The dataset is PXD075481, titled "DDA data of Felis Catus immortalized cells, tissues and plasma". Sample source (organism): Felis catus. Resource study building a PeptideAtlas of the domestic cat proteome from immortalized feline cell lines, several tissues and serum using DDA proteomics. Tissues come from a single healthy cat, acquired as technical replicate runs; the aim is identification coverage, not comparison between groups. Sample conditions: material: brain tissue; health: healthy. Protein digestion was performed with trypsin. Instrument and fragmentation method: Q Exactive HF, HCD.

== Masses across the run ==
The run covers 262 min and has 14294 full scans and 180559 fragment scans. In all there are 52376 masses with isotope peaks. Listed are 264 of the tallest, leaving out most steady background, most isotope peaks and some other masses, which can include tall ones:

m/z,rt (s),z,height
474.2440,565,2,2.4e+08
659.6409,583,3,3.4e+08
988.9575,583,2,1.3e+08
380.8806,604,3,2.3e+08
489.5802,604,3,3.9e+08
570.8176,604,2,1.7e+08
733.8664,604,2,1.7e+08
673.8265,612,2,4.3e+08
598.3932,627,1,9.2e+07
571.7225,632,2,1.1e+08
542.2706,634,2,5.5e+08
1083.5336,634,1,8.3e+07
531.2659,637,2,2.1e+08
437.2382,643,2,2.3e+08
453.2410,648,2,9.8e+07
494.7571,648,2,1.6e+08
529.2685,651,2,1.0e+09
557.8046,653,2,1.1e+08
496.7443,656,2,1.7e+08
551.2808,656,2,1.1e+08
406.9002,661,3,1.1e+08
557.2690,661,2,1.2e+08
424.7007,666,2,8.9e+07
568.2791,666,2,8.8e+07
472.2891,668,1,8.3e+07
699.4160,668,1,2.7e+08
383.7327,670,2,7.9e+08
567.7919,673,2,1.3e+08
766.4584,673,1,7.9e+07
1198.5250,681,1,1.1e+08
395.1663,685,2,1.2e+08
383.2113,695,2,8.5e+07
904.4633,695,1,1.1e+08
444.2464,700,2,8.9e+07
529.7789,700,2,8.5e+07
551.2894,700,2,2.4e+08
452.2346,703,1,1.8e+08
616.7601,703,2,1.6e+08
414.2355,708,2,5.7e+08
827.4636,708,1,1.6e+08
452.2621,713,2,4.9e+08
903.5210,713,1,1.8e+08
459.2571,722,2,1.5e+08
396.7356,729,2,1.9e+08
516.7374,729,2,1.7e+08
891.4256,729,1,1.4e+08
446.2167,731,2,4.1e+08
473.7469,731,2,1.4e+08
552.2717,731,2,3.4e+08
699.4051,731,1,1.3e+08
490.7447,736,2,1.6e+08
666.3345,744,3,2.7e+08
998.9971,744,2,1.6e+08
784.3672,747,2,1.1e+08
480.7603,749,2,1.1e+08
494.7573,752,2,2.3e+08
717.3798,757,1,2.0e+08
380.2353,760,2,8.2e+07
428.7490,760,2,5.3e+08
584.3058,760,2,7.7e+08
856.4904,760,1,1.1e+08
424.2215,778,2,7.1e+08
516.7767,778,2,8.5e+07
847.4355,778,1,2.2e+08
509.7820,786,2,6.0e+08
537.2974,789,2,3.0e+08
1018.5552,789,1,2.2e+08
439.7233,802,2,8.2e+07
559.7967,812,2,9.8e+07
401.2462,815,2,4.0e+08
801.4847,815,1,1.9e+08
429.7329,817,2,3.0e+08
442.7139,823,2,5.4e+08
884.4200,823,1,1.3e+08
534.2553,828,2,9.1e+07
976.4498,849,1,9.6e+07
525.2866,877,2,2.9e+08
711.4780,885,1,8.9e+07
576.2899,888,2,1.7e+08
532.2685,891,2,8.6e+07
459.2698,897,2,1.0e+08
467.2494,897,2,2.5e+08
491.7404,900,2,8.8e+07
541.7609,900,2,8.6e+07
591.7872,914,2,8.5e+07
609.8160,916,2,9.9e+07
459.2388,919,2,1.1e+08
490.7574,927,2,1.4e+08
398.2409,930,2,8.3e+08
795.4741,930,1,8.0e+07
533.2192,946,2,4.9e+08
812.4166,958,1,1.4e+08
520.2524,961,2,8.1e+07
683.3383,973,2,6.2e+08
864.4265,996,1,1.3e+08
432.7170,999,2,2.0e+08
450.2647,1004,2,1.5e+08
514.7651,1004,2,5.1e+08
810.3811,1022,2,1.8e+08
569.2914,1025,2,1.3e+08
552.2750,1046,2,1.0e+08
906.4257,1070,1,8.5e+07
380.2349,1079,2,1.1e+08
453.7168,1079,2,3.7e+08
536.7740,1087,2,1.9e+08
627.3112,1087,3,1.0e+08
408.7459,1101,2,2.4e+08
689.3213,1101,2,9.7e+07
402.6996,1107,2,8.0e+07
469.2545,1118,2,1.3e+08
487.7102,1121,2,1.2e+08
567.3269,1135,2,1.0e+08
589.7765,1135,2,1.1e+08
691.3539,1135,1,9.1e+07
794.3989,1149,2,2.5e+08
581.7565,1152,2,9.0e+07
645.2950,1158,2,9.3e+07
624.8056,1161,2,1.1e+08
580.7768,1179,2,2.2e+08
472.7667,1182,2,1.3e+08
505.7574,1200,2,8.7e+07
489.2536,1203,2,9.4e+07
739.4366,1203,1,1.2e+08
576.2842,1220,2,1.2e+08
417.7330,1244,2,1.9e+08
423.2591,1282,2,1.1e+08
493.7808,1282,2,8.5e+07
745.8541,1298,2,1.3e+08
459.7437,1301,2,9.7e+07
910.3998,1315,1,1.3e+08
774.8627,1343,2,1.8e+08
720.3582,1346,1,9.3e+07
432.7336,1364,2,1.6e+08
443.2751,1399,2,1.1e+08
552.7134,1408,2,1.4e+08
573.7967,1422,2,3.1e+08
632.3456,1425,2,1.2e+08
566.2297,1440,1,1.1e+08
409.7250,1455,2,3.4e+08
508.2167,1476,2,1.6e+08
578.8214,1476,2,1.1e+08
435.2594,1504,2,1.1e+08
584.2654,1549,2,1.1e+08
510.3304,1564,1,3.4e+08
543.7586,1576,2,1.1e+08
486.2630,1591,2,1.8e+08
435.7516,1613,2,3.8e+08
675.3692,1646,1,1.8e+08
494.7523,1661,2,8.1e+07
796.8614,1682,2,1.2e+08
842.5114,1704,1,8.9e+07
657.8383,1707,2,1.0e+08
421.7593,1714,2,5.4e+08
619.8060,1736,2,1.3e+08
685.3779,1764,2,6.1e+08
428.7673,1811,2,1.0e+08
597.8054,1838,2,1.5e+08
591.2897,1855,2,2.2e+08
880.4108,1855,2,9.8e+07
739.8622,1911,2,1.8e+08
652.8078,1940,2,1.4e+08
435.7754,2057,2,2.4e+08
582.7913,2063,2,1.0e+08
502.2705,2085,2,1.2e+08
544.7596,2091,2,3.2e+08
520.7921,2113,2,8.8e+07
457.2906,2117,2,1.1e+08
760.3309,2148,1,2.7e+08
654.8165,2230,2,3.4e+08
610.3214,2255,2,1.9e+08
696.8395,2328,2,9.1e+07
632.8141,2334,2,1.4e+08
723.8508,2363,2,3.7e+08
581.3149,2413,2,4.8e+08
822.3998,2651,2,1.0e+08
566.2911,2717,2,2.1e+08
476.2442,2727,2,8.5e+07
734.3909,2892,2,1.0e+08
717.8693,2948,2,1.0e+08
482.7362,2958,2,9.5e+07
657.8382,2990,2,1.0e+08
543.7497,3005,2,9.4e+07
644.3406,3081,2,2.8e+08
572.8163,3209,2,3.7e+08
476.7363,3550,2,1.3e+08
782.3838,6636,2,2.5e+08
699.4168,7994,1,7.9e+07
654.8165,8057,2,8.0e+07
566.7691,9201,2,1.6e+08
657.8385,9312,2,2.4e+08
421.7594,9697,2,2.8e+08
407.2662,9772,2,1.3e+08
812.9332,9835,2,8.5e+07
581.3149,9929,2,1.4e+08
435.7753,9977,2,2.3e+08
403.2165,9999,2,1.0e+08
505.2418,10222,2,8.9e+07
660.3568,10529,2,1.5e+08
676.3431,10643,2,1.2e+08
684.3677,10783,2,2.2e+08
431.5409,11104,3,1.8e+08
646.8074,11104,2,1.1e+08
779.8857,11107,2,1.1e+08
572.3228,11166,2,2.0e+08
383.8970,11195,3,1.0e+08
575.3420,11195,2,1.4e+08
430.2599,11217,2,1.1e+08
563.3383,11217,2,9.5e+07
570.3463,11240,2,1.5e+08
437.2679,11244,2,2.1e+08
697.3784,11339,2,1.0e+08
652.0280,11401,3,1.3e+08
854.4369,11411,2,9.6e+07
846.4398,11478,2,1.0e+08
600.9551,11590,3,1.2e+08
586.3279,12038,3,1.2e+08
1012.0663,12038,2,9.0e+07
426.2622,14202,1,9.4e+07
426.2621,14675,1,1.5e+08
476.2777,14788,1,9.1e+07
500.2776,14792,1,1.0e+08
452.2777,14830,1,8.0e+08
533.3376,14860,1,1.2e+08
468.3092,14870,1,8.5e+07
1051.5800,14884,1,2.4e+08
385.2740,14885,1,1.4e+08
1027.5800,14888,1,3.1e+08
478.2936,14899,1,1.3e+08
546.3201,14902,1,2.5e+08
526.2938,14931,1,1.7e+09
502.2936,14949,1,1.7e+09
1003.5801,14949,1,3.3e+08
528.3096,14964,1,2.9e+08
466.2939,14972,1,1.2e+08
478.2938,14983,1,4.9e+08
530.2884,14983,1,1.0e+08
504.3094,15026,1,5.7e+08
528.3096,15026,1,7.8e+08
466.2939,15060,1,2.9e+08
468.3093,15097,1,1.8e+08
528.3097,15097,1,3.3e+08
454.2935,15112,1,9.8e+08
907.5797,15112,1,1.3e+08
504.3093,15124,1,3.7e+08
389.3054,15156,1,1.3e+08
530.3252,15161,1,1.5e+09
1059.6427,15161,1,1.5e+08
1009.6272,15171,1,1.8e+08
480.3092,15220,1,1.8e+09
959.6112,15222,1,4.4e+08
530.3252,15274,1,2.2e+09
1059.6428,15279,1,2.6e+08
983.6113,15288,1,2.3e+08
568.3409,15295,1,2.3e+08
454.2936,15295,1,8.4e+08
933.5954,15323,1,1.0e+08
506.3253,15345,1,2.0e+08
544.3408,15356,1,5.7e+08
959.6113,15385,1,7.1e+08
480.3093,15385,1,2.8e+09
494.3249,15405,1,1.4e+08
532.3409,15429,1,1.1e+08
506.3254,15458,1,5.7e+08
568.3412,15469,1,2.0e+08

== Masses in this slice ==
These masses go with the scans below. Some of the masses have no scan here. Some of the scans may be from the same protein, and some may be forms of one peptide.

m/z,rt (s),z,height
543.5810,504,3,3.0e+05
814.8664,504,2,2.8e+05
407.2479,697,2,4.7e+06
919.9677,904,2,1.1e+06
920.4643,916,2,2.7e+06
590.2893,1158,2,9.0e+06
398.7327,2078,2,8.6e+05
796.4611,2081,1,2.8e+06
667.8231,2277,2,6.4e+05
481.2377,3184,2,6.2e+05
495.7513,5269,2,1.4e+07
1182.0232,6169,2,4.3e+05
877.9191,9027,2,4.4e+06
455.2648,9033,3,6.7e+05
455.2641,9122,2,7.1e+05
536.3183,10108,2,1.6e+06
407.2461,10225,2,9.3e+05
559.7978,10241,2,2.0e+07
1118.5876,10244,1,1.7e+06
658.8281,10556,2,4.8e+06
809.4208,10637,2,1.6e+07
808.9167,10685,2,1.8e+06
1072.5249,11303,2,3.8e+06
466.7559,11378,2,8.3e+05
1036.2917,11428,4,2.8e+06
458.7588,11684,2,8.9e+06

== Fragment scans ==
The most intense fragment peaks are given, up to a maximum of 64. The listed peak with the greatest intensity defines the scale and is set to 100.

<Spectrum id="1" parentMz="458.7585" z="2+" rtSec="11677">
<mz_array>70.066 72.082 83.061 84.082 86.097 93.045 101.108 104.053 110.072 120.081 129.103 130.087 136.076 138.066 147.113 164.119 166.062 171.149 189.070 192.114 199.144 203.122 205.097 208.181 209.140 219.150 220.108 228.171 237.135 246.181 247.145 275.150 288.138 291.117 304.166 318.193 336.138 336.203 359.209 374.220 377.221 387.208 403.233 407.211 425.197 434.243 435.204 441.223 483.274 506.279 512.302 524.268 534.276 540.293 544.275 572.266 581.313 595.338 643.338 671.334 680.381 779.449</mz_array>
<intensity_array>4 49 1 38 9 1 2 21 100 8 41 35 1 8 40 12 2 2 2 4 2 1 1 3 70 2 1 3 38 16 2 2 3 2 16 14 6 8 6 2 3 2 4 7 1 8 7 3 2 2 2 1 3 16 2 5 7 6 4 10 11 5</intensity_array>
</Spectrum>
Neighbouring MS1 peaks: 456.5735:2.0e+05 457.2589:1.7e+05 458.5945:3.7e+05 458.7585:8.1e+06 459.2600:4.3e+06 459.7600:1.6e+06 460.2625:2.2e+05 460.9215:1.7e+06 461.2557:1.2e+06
Annotation: 147.113: y1 | 246.181: y2 | 377.221: y3 | 434.243: y4 | 581.313: y5 | 680.381: y6 | 779.449: y7 | 237.135: b2 | 336.203: b3 | 483.274: b4 | 540.293: b5 | 671.334: b6 | 129.103: y1-H2O | 130.087: y1-NH3 | 228.171: y2-H2O | 359.209: y3-H2O | 318.193: b3-H2O | 209.140: a2 | 512.302: a5 | 643.338: a6 | 171.149: int. VV-CO | 189.070: int. GM | 199.144: int. VV | 205.097: int. FG | 219.150: int. VF-CO | 247.145: int. VF | 288.138: int. GMV | 304.166: int. VFG | 336.138: int. FGM | 403.233: int. VVFG | 435.204: int. VFGM | 72.082: imm(V) | 84.082: imm(K-NH3) | 101.108: imm(K) | 104.053: imm(M) | 110.072: imm(H) | 120.081: imm(F)
Interpretation: HVVFGMVK, 0.99

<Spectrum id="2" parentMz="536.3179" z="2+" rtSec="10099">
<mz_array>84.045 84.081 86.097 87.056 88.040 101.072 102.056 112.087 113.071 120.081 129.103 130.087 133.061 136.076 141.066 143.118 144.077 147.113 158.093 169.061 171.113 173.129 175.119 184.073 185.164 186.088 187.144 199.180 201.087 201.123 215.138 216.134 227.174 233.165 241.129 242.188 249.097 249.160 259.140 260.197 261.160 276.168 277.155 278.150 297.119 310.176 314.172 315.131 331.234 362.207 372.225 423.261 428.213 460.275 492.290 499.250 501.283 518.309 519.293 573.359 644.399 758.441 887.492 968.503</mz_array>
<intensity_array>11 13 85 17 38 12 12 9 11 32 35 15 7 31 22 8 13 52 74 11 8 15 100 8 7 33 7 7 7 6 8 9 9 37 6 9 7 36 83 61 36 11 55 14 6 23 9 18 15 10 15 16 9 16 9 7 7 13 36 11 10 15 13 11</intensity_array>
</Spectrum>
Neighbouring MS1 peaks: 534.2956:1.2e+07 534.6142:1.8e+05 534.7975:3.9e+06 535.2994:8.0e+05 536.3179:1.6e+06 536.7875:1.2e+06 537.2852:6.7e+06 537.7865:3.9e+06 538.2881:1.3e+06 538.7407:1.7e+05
Annotation: 147.113: y1 | 260.197: y2 | 331.234: y3 | 460.275: y4 | 573.359: y5 | 644.399: y6 | 171.113: b2 | 428.213: b4 | 499.250: b5 | 129.103: y1-H2O | 130.087: y1-NH3 | 242.188: y2-H2O | 143.118: a2 | 314.172: int. EAL | 84.045: imm(E-H2O) | 84.081: imm(K-NH3) | 86.097: imm(L/I) | 101.072: imm(Q) | 102.056: imm(E)
Interpretation: VAQEALEALK, 0.90

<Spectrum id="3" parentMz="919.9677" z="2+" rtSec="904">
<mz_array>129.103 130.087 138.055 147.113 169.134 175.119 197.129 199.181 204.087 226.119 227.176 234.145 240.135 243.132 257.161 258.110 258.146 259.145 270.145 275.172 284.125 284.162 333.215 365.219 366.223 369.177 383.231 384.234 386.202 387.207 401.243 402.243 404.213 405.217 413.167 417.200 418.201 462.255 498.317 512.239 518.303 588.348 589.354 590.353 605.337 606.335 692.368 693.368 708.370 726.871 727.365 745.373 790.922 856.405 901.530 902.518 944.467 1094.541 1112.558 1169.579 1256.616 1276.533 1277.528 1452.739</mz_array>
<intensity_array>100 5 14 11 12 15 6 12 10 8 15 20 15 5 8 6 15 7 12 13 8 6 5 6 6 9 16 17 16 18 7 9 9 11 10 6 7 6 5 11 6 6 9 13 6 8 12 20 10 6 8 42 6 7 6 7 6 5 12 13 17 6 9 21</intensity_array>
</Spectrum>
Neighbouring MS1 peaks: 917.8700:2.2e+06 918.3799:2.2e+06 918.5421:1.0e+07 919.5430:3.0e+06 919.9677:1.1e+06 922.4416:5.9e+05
Annotation: 147.113: y1 | 234.145: y2 | 333.215: y3 | 462.255: y4 | 745.373: y7 | 944.467: y9 | 1112.558: y11 | 1169.579: y12 | 1256.616: y13 | 1452.739: y15 | 726.871: y15++ | 790.922: y16++ | 727.365: b7 | 1094.541: b11 | 129.103: y1-H2O | 130.087: y1-NH3 | 856.405: y8-NH3 | 369.177: b3-H2O | 226.119: int. GPA | 240.135: int. PAA | 284.125: int. PAD | 284.162: int. PVS | 413.167: int. PADE | 512.239: int. PADEV
Interpretation: EEKPVSGPAAQPADEVSK, 0.99

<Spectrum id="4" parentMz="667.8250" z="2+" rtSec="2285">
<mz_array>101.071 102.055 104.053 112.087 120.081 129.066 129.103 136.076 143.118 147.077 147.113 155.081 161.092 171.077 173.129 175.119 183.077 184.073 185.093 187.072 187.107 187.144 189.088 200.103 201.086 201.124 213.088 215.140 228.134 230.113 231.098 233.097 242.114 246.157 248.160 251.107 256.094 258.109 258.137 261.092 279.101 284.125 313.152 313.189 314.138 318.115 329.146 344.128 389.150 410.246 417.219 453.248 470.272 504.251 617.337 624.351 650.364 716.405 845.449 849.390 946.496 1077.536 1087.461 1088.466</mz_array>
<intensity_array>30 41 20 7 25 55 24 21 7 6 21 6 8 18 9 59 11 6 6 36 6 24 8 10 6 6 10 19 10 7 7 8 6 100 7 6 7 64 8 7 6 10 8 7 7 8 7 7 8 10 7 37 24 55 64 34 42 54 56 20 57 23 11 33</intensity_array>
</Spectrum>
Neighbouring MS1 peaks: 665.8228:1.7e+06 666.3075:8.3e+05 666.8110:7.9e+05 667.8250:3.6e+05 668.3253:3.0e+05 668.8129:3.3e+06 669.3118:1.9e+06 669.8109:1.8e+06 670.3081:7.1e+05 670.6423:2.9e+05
Annotation: 175.119: y1 | 417.219: y3 | 504.251: y4 | 617.337: y5 | 716.405: y6 | 845.449: y7 | 946.496: y8 | 1077.536: y9 | 129.066: b2 | 258.109: b3 | 389.150: b4 | 101.071: a2 | 230.113: a3 | 173.129: int. LS-CO | 187.072: int. GE | 201.124: int. LS | 213.088: int. TE-H2O | 231.098: int. TE | 233.097: int. MT | 261.092: int. EM | 318.115: int. GEM | 102.055: imm(E) | 104.053: imm(M) | 112.087: imm(R-NH3)
Interpretation: AGEMTEVLSNQR, 0.99

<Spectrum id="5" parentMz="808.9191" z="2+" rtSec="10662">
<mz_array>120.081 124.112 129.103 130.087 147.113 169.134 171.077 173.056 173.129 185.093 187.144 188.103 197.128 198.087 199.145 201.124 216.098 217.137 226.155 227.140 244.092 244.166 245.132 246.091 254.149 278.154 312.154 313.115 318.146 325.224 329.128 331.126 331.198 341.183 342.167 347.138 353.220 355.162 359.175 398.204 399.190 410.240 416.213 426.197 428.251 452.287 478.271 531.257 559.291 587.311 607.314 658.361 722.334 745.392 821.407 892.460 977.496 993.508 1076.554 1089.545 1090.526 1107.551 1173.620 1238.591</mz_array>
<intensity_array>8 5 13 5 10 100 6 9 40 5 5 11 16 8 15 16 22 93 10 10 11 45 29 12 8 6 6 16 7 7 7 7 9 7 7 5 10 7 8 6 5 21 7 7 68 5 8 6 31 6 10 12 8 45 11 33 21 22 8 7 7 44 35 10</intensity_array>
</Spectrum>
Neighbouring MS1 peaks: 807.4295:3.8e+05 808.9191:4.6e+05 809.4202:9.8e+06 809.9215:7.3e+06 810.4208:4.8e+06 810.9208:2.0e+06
Annotation: 147.113: y1 | 278.154: y2 | 478.271: y4 | 607.314: y5 | 722.334: y6 | 821.407: y7 | 977.496: y9 | 1076.554: y10 | 1173.620: y11 | 587.311: y11++ | 201.124: b2 | 129.103: y1-H2O | 130.087: y1-NH3 | 355.162: b4-H2O | 426.197: b5-H2O | 173.129: a2
Interpretation: SLDGAPVGVVDESLMK, 0.99

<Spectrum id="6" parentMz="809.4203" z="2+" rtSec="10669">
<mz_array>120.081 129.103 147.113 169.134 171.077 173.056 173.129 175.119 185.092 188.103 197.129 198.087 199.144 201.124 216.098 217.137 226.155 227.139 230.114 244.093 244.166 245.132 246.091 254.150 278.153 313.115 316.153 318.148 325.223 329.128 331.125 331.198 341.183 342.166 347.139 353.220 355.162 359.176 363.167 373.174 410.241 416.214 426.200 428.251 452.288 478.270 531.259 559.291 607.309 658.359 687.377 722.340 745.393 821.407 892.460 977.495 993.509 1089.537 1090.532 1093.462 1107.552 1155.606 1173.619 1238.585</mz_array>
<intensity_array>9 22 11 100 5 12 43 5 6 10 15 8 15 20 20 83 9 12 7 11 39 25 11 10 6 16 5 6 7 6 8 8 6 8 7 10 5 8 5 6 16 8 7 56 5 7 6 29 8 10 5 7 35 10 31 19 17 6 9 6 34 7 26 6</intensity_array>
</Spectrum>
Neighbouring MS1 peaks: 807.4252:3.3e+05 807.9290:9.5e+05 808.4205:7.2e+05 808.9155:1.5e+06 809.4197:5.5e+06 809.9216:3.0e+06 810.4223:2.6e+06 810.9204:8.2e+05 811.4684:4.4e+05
Annotation: 147.113: y1 | 278.153: y2 | 478.270: y4 | 607.309: y5 | 722.340: y6 | 821.407: y7 | 977.495: y9 | 1173.619: y11 | 201.124: b2 | 316.153: b3 | 373.174: b4 | 129.103: y1-H2O | 1155.606: y11-H2O | 355.162: b4-H2O | 426.200: b5-H2O | 173.129: a2
Interpretation: SLDGAPVGVVDESLMK as its M+1 isotope, 0.99

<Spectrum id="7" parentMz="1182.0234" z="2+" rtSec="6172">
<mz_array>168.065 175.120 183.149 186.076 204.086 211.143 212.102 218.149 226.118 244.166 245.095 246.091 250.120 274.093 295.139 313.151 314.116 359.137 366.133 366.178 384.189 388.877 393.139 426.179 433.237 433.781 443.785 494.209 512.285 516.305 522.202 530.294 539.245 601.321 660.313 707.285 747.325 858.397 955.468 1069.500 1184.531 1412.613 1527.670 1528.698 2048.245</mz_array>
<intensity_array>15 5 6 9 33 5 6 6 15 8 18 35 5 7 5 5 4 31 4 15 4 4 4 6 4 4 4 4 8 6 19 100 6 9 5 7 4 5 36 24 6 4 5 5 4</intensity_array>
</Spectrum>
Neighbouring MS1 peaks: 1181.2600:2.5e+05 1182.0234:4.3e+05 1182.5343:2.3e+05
Annotation: none made
Interpretation: none found

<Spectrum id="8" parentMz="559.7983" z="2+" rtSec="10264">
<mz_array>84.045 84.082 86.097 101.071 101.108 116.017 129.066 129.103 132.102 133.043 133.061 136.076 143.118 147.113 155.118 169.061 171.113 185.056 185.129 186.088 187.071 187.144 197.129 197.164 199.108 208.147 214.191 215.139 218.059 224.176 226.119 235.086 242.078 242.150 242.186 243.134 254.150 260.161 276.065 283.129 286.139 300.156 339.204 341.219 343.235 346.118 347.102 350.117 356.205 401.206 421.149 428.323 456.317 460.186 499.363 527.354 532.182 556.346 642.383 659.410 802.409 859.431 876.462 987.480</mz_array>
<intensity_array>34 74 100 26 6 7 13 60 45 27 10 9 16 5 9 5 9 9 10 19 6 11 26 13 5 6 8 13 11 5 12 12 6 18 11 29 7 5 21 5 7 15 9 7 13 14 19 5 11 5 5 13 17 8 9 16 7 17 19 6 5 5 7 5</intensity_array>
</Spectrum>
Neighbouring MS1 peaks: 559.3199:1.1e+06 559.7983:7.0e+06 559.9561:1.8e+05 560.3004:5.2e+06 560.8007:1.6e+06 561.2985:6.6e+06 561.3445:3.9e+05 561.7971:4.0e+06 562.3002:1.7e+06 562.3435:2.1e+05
Annotation: 132.102: y1 | 260.161: y2 | 242.186: b2 | 343.235: b3 | 456.317: b4 | 527.354: b5 | 642.383: b6 | 802.409: b7 | 859.431: b8 | 987.480: b9 | 242.150: y2-H2O | 243.134: y2-NH3 | 300.156: y3-NH3 | 460.186: y4-NH3 | 224.176: b2-H2O | 101.108: a1 | 214.191: a2 | 428.323: a4 | 499.363: a5 | 346.118: int. C[Carbamidomethyl]GQ | 347.102: int. ADC[Carbamidomethyl] | 401.206: int. TIAD | 84.045: imm(Q-NH3) | 84.082: imm(K-NH3) | 86.097: imm(L/I) | 101.071: imm(Q) | 133.043: imm(C(cam))
Interpretation: KITIADC[Carbamidomethyl]GQI, 0.99

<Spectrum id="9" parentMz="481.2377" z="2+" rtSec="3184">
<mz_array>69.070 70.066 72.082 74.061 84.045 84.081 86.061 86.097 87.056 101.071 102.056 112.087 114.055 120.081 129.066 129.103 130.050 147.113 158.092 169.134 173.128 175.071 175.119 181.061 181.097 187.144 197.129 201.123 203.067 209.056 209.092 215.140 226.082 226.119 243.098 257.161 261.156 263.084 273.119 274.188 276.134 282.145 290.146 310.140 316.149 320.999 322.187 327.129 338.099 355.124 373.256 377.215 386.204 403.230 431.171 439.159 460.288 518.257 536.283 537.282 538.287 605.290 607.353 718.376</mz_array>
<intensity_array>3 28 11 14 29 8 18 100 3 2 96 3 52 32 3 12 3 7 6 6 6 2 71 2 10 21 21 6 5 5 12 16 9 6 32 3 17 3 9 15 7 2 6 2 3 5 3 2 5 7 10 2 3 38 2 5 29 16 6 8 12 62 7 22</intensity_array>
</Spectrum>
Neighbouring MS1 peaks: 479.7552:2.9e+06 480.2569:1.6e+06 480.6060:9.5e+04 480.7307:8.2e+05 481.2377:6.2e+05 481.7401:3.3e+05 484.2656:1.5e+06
Annotation: 175.119: y1 | 274.188: y2 | 373.256: y3 | 460.288: y4 | 607.353: y5 | 226.082: b2 | 355.124: b3 | 158.092: y1-NH3 | 257.161: y2-NH3 | 209.056: b2-NH3 | 338.099: b3-NH3 | 84.045: a1 | 327.129: a3 | 72.082: imm(V) | 87.056: imm(N) | 101.071: imm(Q) | 102.056: imm(E) | 112.087: imm(R-NH3) | 120.081: imm(F)
Interpretation: [Gln->pyro-Glu]-QNEFSVVR, 0.99

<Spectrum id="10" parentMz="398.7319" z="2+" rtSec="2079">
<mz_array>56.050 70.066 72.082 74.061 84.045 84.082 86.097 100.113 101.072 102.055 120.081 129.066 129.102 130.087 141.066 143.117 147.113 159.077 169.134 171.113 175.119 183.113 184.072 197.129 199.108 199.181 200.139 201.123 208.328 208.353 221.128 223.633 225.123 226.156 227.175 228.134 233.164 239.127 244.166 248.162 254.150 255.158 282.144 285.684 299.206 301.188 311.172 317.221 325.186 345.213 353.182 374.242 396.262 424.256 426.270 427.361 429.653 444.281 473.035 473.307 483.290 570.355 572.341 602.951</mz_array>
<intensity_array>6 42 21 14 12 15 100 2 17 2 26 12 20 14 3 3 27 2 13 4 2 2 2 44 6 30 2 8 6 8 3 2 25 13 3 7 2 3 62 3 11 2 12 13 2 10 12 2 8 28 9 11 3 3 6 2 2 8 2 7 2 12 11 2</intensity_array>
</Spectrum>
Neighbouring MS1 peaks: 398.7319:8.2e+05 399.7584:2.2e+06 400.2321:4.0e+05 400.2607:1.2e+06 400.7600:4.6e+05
Annotation: 147.113: y1 | 244.166: y2 | 345.213: y3 | 444.281: y4 | 572.341: y6 | 225.123: b2 | 282.144: b3 | 353.182: b4 | 129.102: y1-H2O | 130.087: y1-NH3 | 226.156: y2-H2O | 426.270: y4-H2O | 84.045: a1 | 197.129: a2 | 254.150: a3 | 325.186: a4 | 129.066: int. GA | 143.117: int. LG-CO | 171.113: int. LG | 183.113: int. VT-H2O | 199.108: int. TP | 201.123: int. VT | 228.134: int. GAV | 70.066: imm(P) | 72.082: imm(V) | 74.061: imm(T) | 84.082: imm(K-NH3) | 86.097: imm(L/I) | 101.072: imm(Q)
Interpretation: [Gln->pyro-Glu]-QLGAVTPK, 0.99

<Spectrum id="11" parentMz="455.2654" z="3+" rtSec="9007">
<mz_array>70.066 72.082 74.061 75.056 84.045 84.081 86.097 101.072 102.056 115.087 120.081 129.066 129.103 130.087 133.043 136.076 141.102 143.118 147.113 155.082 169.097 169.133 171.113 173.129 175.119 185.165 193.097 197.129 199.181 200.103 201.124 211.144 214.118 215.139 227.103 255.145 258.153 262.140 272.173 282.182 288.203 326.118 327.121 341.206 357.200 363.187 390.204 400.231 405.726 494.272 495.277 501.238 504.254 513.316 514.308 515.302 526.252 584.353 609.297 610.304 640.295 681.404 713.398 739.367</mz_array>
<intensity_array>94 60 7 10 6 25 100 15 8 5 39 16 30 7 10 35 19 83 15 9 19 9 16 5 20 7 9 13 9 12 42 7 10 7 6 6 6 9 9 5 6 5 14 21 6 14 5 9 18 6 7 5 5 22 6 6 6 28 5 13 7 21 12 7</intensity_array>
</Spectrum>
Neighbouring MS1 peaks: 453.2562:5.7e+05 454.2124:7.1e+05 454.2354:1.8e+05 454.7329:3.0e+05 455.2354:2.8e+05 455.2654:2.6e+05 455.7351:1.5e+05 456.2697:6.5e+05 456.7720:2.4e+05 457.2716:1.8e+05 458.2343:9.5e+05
Annotation: 175.119: y1 | 272.173: y2 | 400.231: y3 | 513.316: y4 | 584.353: y5 | 713.398: y6 | 357.200: y6++ | 405.726: y7++ | 255.145: y2-NH3 | 120.081: b2-NH3++ | 70.066: imm(P) | 72.082: imm(V) | 84.045: imm(E-H2O) | 86.097: imm(L/I) | 101.072: imm(Q) | 102.056: imm(E)
Interpretation: RVQGLPEALQPR, 0.99
Likely interfering peptide: GIVNYTDK, 2+, precursor 455.23. Ions: 147.113: y1 | 171.113: b2 | 262.140: y2 | 363.187: y3 | 526.252: y4 | 640.295: y5 | 739.367: y6

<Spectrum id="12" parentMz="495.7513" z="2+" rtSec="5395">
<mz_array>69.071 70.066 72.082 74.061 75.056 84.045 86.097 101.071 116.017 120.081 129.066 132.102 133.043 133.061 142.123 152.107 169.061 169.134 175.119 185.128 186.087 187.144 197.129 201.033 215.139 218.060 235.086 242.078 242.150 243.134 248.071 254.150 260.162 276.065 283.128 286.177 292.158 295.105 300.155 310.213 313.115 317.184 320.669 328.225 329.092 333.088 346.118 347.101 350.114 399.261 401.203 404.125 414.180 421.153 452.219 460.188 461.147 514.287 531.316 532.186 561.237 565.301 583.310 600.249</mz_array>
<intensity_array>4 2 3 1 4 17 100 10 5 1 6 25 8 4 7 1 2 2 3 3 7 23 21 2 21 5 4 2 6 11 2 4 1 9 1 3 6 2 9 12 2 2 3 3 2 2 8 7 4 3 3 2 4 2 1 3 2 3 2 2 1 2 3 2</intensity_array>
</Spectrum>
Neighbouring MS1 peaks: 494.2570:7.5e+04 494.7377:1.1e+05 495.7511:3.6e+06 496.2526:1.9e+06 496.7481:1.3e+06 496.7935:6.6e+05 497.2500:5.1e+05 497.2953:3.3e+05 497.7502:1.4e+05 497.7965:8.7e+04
Against scan 8, the neutral mass is about 128.09 Da lighter. The peaks in common include scan 8's y1 and y2. Moved by the same mass: that scan's b3 to 215.139 (b2 here), b4 to 328.225 (b3 here), b5 to 399.261 (b4 here), b6 to 514.287 (b5 here).
Annotation: 132.102: y1 | 260.162: y2 | 317.184: y3 | 215.139: b2 | 328.225: b3 | 399.261: b4 | 514.287: b5 | 242.150: y2-H2O | 243.134: y2-NH3 | 300.155: y3-NH3 | 460.188: y4-NH3 | 197.129: b2-H2O | 310.213: b3-H2O | 187.144: a2 | 185.128: int. IA | 186.087: int. GQ | 218.060: int. C[Carbamidomethyl]G | 248.071: int. DC[Carbamidomethyl]-CO | 276.065: int. DC[Carbamidomethyl] | 286.177: int. TIA | 333.088: int. DC[Carbamidomethyl]G | 346.118: int. C[Carbamidomethyl]GQ | 347.101: int. ADC[Carbamidomethyl] | 401.203: int. TIAD | 404.125: int. ADC[Carbamidomethyl]G | 461.147: int. DC[Carbamidomethyl]GQ | 74.061: imm(T) | 84.045: imm(Q-NH3) | 86.097: imm(L/I) | 101.071: imm(Q) | 133.043: imm(C(cam))
Interpretation: ITIADC[Carbamidomethyl]GQI, 0.99

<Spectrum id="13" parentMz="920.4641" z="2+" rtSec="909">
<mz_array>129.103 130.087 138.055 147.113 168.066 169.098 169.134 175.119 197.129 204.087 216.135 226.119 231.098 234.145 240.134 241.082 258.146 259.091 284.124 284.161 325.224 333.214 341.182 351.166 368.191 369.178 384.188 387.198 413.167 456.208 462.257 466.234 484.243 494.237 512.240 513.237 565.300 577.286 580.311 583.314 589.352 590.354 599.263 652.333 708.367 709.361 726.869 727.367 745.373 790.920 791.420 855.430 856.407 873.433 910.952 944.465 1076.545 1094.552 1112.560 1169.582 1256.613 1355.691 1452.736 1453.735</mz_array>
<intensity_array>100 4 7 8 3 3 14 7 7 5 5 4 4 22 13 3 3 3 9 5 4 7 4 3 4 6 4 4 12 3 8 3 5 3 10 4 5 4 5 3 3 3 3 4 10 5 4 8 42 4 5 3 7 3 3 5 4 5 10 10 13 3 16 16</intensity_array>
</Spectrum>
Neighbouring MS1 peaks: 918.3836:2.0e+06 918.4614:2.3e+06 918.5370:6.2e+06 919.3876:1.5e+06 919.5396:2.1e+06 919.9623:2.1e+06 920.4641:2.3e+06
Annotation: 147.113: y1 | 234.145: y2 | 333.214: y3 | 462.257: y4 | 577.286: y5 | 745.373: y7 | 873.433: y8 | 944.465: y9 | 1112.560: y11 | 1169.582: y12 | 1256.613: y13 | 1355.691: y14 | 1452.736: y15 | 726.869: y15++ | 790.920: y16++ | 259.091: b2 | 484.243: b4 | 583.314: b5 | 727.367: b7 | 1094.552: b11 | 129.103: y1-H2O | 130.087: y1-NH3 | 216.135: y2-H2O | 856.407: y8-NH3 | 241.082: b2-H2O | 369.178: b3-H2O | 466.234: b4-H2O | 565.300: b5-H2O | 652.333: b6-H2O | 709.361: b7-H2O | 1076.545: b11-H2O | 231.098: a2 | 910.952: precursor-H2O++ | 169.098: int. PA | 169.134: int. PV-CO | 197.129: int. PV | 226.119: int. QP | 240.134: int. PAA | 258.146: int. EK | 284.124: int. PAD | 284.161: int. PVS | 325.224: int. KPV | 341.182: int. PVSG | 368.191: int. PAAQ | 413.167: int. PADE | 512.240: int. PADEV | 791.420: y16++ 13C | 1453.735: y15 13C
Interpretation: EEKPVSGPAAQPADEVSK as its M+1 isotope, 0.99

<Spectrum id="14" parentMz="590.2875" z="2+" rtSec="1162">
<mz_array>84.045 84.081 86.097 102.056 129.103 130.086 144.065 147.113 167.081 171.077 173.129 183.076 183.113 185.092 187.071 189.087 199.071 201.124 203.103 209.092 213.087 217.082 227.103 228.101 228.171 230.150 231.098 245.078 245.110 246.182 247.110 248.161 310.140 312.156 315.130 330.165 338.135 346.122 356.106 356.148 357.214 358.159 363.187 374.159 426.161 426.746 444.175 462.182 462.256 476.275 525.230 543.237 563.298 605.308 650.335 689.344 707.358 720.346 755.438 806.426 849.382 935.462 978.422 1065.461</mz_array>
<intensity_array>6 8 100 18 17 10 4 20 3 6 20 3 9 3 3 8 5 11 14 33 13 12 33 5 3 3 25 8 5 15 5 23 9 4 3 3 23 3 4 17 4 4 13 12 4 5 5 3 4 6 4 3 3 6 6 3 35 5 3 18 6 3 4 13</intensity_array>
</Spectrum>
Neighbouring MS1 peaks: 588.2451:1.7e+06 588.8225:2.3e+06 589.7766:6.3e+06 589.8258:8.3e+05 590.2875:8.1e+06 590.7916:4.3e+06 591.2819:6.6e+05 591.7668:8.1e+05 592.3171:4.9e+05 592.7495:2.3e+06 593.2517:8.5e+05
Annotation: 147.113: y1 | 246.182: y2 | 462.256: y4 | 563.298: y5 | 650.335: y6 | 707.358: y7 | 806.426: y8 | 935.462: y9 | 144.065: b1 | 245.110: b2 | 374.159: b3 | 129.103: y1-H2O | 130.086: y1-NH3 | 228.171: y2-H2O | 357.214: y3-H2O | 689.344: y7-H2O | 227.103: b2-H2O | 356.148: b3-H2O | 312.156: int. TEV-H2O | 330.165: int. TEV | 84.045: imm(E-H2O) | 84.081: imm(K-NH3) | 102.056: imm(E)
Interpretation: [Acetyl]-TTEVGSTSEVK, 0.99

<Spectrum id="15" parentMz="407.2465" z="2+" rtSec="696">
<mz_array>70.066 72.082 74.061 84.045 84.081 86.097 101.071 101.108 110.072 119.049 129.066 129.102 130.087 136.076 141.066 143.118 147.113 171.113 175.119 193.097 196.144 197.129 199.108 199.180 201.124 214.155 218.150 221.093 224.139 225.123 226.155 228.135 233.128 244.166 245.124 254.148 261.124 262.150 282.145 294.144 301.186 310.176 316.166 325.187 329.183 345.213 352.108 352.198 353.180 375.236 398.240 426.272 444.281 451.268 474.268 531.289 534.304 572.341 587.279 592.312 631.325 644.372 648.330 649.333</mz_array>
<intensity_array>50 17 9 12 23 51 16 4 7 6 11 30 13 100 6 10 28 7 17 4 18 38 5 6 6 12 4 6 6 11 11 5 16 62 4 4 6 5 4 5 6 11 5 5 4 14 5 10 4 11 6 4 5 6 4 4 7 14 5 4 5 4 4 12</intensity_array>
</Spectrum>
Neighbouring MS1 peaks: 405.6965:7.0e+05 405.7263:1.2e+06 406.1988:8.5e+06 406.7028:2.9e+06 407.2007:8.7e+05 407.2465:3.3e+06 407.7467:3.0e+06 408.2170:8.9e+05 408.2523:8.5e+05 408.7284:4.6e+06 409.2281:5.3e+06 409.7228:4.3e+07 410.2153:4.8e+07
Against scan 10, this peptide measures about 17.03 Da heavier. The peaks in common include that scan's y1, y2, y3, y4 and y6.
Annotation: 147.113: y1 | 244.166: y2 | 345.213: y3 | 444.281: y4 | 572.341: y6 | 129.102: y1-H2O | 130.087: y1-NH3 | 226.155: y2-H2O | 426.272: y4-H2O | 224.139: b2-H2O | 225.123: b2-NH3 | 282.145: b3-NH3 | 352.198: b4-H2O | 353.180: b4-NH3 | 451.268: b5-H2O | 101.071: a1 | 214.155: a2 | 398.240: precursor-H2O++ | 129.066: int. GA | 143.118: int. LG-CO | 171.113: int. LG | 199.108: int. TP | 201.124: int. VT | 228.135: int. GAV | 329.183: int. GAVT | 70.066: imm(P) | 72.082: imm(V) | 74.061: imm(T) | 84.045: imm(Q-NH3) | 84.081: imm(K-NH3) | 86.097: imm(L/I) | 101.108: imm(K)
Interpretation: QLGAVTPK, 0.99

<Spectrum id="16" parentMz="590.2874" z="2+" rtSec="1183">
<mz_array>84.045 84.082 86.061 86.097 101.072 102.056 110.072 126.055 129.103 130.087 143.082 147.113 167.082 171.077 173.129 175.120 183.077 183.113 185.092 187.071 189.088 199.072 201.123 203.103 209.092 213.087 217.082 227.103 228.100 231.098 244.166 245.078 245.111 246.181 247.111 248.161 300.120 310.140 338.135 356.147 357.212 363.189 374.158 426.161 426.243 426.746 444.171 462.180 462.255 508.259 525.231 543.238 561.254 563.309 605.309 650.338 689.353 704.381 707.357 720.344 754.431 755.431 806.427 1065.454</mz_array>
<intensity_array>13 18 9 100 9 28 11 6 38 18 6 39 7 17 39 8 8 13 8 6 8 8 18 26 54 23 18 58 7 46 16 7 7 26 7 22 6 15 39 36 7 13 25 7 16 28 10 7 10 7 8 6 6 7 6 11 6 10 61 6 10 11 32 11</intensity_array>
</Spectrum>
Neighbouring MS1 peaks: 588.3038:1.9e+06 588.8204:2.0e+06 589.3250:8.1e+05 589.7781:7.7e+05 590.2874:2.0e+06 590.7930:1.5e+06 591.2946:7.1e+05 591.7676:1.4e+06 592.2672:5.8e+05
The same precursor as scan 14 and at about the same time. The peaks in common include scan 14's b3, y1, y2, y4, y5, y6, y7 and y8.
Annotation: 147.113: y1 | 246.181: y2 | 462.255: y4 | 563.309: y5 | 650.338: y6 | 707.357: y7 | 806.427: y8 | 245.111: b2 | 374.158: b3 | 129.103: y1-H2O | 130.087: y1-NH3 | 357.212: y3-H2O | 689.353: y7-H2O | 227.103: b2-H2O | 356.147: b3-H2O | 84.045: imm(E-H2O) | 84.082: imm(K-NH3) | 102.056: imm(E)
Interpretation: [Acetyl]-TTEVGSTSEVK, 0.99

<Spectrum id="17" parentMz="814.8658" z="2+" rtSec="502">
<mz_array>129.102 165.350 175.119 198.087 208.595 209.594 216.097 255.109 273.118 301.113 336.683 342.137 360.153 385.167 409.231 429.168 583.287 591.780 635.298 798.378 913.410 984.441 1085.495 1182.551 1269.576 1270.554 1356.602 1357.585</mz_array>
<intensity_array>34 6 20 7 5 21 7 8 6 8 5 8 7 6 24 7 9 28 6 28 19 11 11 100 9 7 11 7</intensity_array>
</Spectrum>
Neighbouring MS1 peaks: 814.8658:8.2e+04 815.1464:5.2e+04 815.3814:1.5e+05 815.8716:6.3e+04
Annotation: 175.119: y1 | 409.231: y3 | 583.287: y5 | 798.378: y7 | 913.410: y8 | 984.441: y9 | 1085.495: y10 | 1182.551: y11 | 591.780: y11++ | 1269.576: y12 | 635.298: y12++ | 1356.602: y13 | 273.118: b3 | 360.153: b4 | 255.109: b3-H2O | 342.137: b4-H2O | 429.168: b5-H2O | 198.087: int. SQ-H2O | 216.097: int. SQ
Interpretation: GSQSSPTADSQSSPHR, 0.99

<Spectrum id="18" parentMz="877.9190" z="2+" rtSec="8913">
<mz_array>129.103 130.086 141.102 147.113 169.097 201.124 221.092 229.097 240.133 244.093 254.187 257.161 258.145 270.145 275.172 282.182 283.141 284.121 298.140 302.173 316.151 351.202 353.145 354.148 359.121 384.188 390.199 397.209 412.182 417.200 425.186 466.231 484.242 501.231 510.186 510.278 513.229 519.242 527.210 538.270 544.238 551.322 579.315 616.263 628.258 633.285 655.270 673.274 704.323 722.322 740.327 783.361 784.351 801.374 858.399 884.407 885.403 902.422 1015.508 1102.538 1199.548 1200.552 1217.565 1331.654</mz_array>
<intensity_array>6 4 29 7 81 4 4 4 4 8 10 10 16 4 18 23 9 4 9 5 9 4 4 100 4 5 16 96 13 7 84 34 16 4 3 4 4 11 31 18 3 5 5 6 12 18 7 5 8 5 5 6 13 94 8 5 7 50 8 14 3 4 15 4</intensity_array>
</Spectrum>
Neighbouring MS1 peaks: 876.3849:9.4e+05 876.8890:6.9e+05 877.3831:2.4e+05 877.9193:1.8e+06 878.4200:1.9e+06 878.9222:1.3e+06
Annotation: 147.113: y1 | 275.172: y2 | 390.199: y3 | 519.242: y4 | 633.285: y5 | 704.323: y6 | 801.374: y7 | 902.422: y8 | 1015.508: y9 | 1102.538: y10 | 1217.565: y11 | 354.148: b3 | 425.186: b4 | 538.270: b5 | 740.327: b7 | 129.103: y1-H2O | 130.086: y1-NH3 | 257.161: y2-H2O | 258.145: y2-NH3 | 501.231: y4-H2O | 616.263: y5-NH3 | 783.361: y7-H2O | 784.351: y7-NH3 | 884.407: y8-H2O | 885.403: y8-NH3 | 1199.548: y11-H2O | 722.322: b7-H2O | 510.278: a5 | 141.102: int. PA-CO | 169.097: int. PA | 201.124: int. SI | 244.093: int. NE | 270.145: int. TPA | 282.182: int. IPA | 283.141: int. PAN | 298.140: int. LDS-H2O | 302.173: int. SIT | 316.151: int. LDS | 359.121: int. NED | 384.188: int. TPAN | 397.209: int. PALD | 412.182: int. PANE | 417.200: int. DSIT | 484.242: int. PALDS | 527.210: int. PANED | 655.270: int. PANEDQ | 1200.552: y11-H2O 13C
Interpretation: C[Pyro-carbamidomethyl]IPALDSITPANEDQK, 0.70

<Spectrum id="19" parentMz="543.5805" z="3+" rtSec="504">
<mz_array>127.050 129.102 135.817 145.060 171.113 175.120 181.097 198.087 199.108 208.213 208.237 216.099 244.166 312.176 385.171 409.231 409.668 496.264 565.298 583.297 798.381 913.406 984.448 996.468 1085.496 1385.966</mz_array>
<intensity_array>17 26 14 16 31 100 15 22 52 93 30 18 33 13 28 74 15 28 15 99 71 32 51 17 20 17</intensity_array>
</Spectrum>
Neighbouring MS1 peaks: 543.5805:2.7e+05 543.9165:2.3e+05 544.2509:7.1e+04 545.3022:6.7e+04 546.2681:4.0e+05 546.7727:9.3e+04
Same neutral mass as scan 17, at another charge and at about the same time. Shared peaks include that scan's y1, y3, y5, y7, y8, y9 and y10.
Annotation: 175.120: y1 | 312.176: y2 | 409.231: y3 | 496.264: y4 | 583.297: y5 | 798.381: y7 | 913.406: y8 | 984.448: y9 | 1085.496: y10 | 145.060: b2 | 127.050: b2-H2O | 171.113: int. PT-CO | 181.097: int. PT-H2O | 198.087: int. SQ-H2O | 199.108: int. PT | 216.099: int. SQ | 385.171: int. PTAD
Interpretation: GSQSSPTADSQSSPHR, 0.99

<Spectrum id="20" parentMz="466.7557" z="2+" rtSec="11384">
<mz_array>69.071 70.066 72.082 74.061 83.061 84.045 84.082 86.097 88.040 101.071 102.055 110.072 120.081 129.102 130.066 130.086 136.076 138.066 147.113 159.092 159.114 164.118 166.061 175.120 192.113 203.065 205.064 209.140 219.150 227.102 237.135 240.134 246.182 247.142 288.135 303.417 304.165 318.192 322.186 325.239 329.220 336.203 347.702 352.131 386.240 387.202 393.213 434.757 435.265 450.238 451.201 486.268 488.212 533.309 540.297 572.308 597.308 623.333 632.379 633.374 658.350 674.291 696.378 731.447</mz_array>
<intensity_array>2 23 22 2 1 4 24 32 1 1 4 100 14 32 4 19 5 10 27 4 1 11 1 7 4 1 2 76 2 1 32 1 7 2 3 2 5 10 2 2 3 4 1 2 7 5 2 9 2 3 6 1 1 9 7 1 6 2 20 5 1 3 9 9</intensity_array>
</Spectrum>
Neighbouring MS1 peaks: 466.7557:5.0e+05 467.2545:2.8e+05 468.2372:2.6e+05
Relative to scan 1, this peptide measures about 15.99 Da heavier. Recurring here: scan 1's b2, b3, b5, y1 and y2. Moved by the same mass: scan 1's y3 to 393.213, y4 to 450.238, y5 to 597.308, y6 to 696.378.
Annotation: 147.113: y1 | 246.182: y2 | 393.213: y3 | 450.238: y4 | 597.308: y5 | 696.378: y6 | 237.135: b2 | 336.203: b3 | 540.297: b5 | 129.102: y1-H2O | 130.086: y1-NH3 | 329.220: y3-CH4SO | 386.240: y4-CH4SO | 533.309: y5-CH4SO | 632.379: y6-CH4SO | 731.447: y7-CH4SO | 318.192: b3-H2O | 623.333: b6-CH4SO | 209.140: a2 | 434.757: precursor-CH4SO++ | 205.064: int. GM[Oxidation] | 304.165: int. VFG | 352.131: int. FGM[Oxidation] | 451.201: int. VFGM[Oxidation] | 72.082: imm(V) | 84.082: imm(K-NH3) | 110.072: imm(H) | 120.081: imm(F)
Interpretation: HVVFGM[Oxidation]VK, 0.99

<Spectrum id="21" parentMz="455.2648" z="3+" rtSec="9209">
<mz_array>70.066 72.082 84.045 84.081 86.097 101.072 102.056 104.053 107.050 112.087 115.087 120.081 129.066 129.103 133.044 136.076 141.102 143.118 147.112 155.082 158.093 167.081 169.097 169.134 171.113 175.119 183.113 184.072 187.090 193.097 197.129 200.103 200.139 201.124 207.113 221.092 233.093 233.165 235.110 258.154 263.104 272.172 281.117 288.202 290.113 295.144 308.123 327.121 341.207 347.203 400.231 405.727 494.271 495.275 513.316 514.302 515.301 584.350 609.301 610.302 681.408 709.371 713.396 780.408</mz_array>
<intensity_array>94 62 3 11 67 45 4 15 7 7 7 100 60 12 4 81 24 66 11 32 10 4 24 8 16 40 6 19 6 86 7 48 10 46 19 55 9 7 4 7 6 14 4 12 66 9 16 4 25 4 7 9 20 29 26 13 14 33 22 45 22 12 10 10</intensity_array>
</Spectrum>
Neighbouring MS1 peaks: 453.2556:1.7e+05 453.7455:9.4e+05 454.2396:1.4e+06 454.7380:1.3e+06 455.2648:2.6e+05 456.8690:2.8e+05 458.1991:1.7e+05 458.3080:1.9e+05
Same precursor as scan 11, but 3 min later. The peaks in common include that scan's y1, y2, y3, y4, y5, y6 and y7++.
Annotation: 175.119: y1 | 272.172: y2 | 400.231: y3 | 513.316: y4 | 584.350: y5 | 713.396: y6 | 405.727: y7++ | 158.093: y1-NH3 | 120.081: b2-NH3++ | 70.066: imm(P) | 72.082: imm(V) | 84.045: imm(E-H2O) | 86.097: imm(L/I) | 101.072: imm(Q) | 102.056: imm(E) | 112.087: imm(R-NH3)
Interpretation: RVQGLPEALQPR, 0.99

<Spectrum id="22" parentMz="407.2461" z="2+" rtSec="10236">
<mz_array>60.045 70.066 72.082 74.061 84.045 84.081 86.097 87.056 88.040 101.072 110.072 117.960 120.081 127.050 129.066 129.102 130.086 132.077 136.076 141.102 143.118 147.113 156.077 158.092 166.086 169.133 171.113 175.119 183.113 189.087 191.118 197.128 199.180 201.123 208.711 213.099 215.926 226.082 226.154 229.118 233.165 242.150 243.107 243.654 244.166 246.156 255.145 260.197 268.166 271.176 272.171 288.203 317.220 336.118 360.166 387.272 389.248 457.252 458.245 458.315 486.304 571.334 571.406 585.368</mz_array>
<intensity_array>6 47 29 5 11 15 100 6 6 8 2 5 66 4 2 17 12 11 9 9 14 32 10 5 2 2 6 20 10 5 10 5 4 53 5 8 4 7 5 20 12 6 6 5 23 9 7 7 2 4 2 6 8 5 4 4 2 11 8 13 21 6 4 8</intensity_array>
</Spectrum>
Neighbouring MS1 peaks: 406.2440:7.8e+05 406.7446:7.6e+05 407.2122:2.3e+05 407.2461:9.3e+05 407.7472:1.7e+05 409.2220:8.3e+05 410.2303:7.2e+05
Annotation: 147.113: y1 | 244.166: y2 | 242.150: b2 | 129.102: y1-H2O | 130.086: y1-NH3 | 226.154: y2-H2O | 101.072: a1 | 271.176: a3 | 70.066: imm(P) | 72.082: imm(V) | 74.061: imm(T) | 84.045: imm(Q-NH3) | 84.081: imm(K-NH3) | 86.097: imm(L/I)
Interpretation: QLGAVTPK, 0.35; DIVPTLR, 0.10
More than one peptide fits the precursor and some of the fragments.

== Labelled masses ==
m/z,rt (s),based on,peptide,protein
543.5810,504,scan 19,GSQSSPTADSQSSPHR,EPB41L2
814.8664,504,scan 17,GSQSSPTADSQSSPHR,EPB41L2
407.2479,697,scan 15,QLGAVTPK,SEC14L2
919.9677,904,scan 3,EEKPVSGPAAQPADEVSK,EPB41L2
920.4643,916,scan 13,EEKPVSGPAAQPADEVSK as its M+1 isotope,EPB41L2
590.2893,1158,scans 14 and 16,[Acetyl]-TTEVGSTSEVK,EPB41L2
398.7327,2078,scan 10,[Gln->pyro-Glu]-QLGAVTPK,SEC14L2
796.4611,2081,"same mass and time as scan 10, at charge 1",[Gln->pyro-Glu]-QLGAVTPK,SEC14L2
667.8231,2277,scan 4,AGEMTEVLSNQR,SEC14L2
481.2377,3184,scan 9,[Gln->pyro-Glu]-QNEFSVVR,SNX6
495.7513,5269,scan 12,ITIADC[Carbamidomethyl]GQI,PPIA
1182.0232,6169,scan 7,not assigned,-
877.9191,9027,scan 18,C[Pyro-carbamidomethyl]IPALDSITPANEDQK (uncertain),"60 kDa heat shock protein, mitochondrial (A0ABI7YC12), if the peptide is right"
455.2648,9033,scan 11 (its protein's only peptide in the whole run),RVQGLPEALQPR,C1orf94 (rests on one peptide)
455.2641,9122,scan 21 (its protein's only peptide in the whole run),RVQGLPEALQPR,C1orf94 (rests on one peptide)
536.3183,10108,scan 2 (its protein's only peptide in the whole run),VAQEALEALK,XKR5 (rests on one peptide)
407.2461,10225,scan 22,QLGAVTPK (only a guess),"SEC14L2, if the peptide is right"
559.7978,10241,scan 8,KITIADC[Carbamidomethyl]GQI,PPIA
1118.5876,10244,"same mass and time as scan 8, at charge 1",KITIADC[Carbamidomethyl]GQI,PPIA
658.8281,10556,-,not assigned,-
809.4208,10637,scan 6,SLDGAPVGVVDESLMK as its M+1 isotope,EPB41L2
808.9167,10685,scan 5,SLDGAPVGVVDESLMK,EPB41L2
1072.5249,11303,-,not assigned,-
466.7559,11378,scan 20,HVVFGM[Oxidation]VK,PPIA
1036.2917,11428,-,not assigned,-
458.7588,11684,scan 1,HVVFGMVK,PPIA

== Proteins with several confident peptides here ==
- Scans 1, 8, 12 and 20: 3 peptides of Peptidyl-prolyl cis-trans isomerase A (PPIA, Q8HXS3). These scans cover residues 126-133 and 155-164 of its 164 residues.
- Scans 3, 5, 6, 13, 14, 16, 17 and 19: 4 peptides of FERM domain-containing protein (EPB41L2, A0ABI7X4X9). These scans cover residues 2-12, 48-63, 147-164 and 541-556 of its 1049 residues.
- Scans 4, 10 and 15: 2 peptides of SEC14 like lipid binding 2 (SEC14L2, A0ABI7YFI6). These scans cover residues 412-423 and 478-485 of its 485 residues. Scan 22 may belong here too.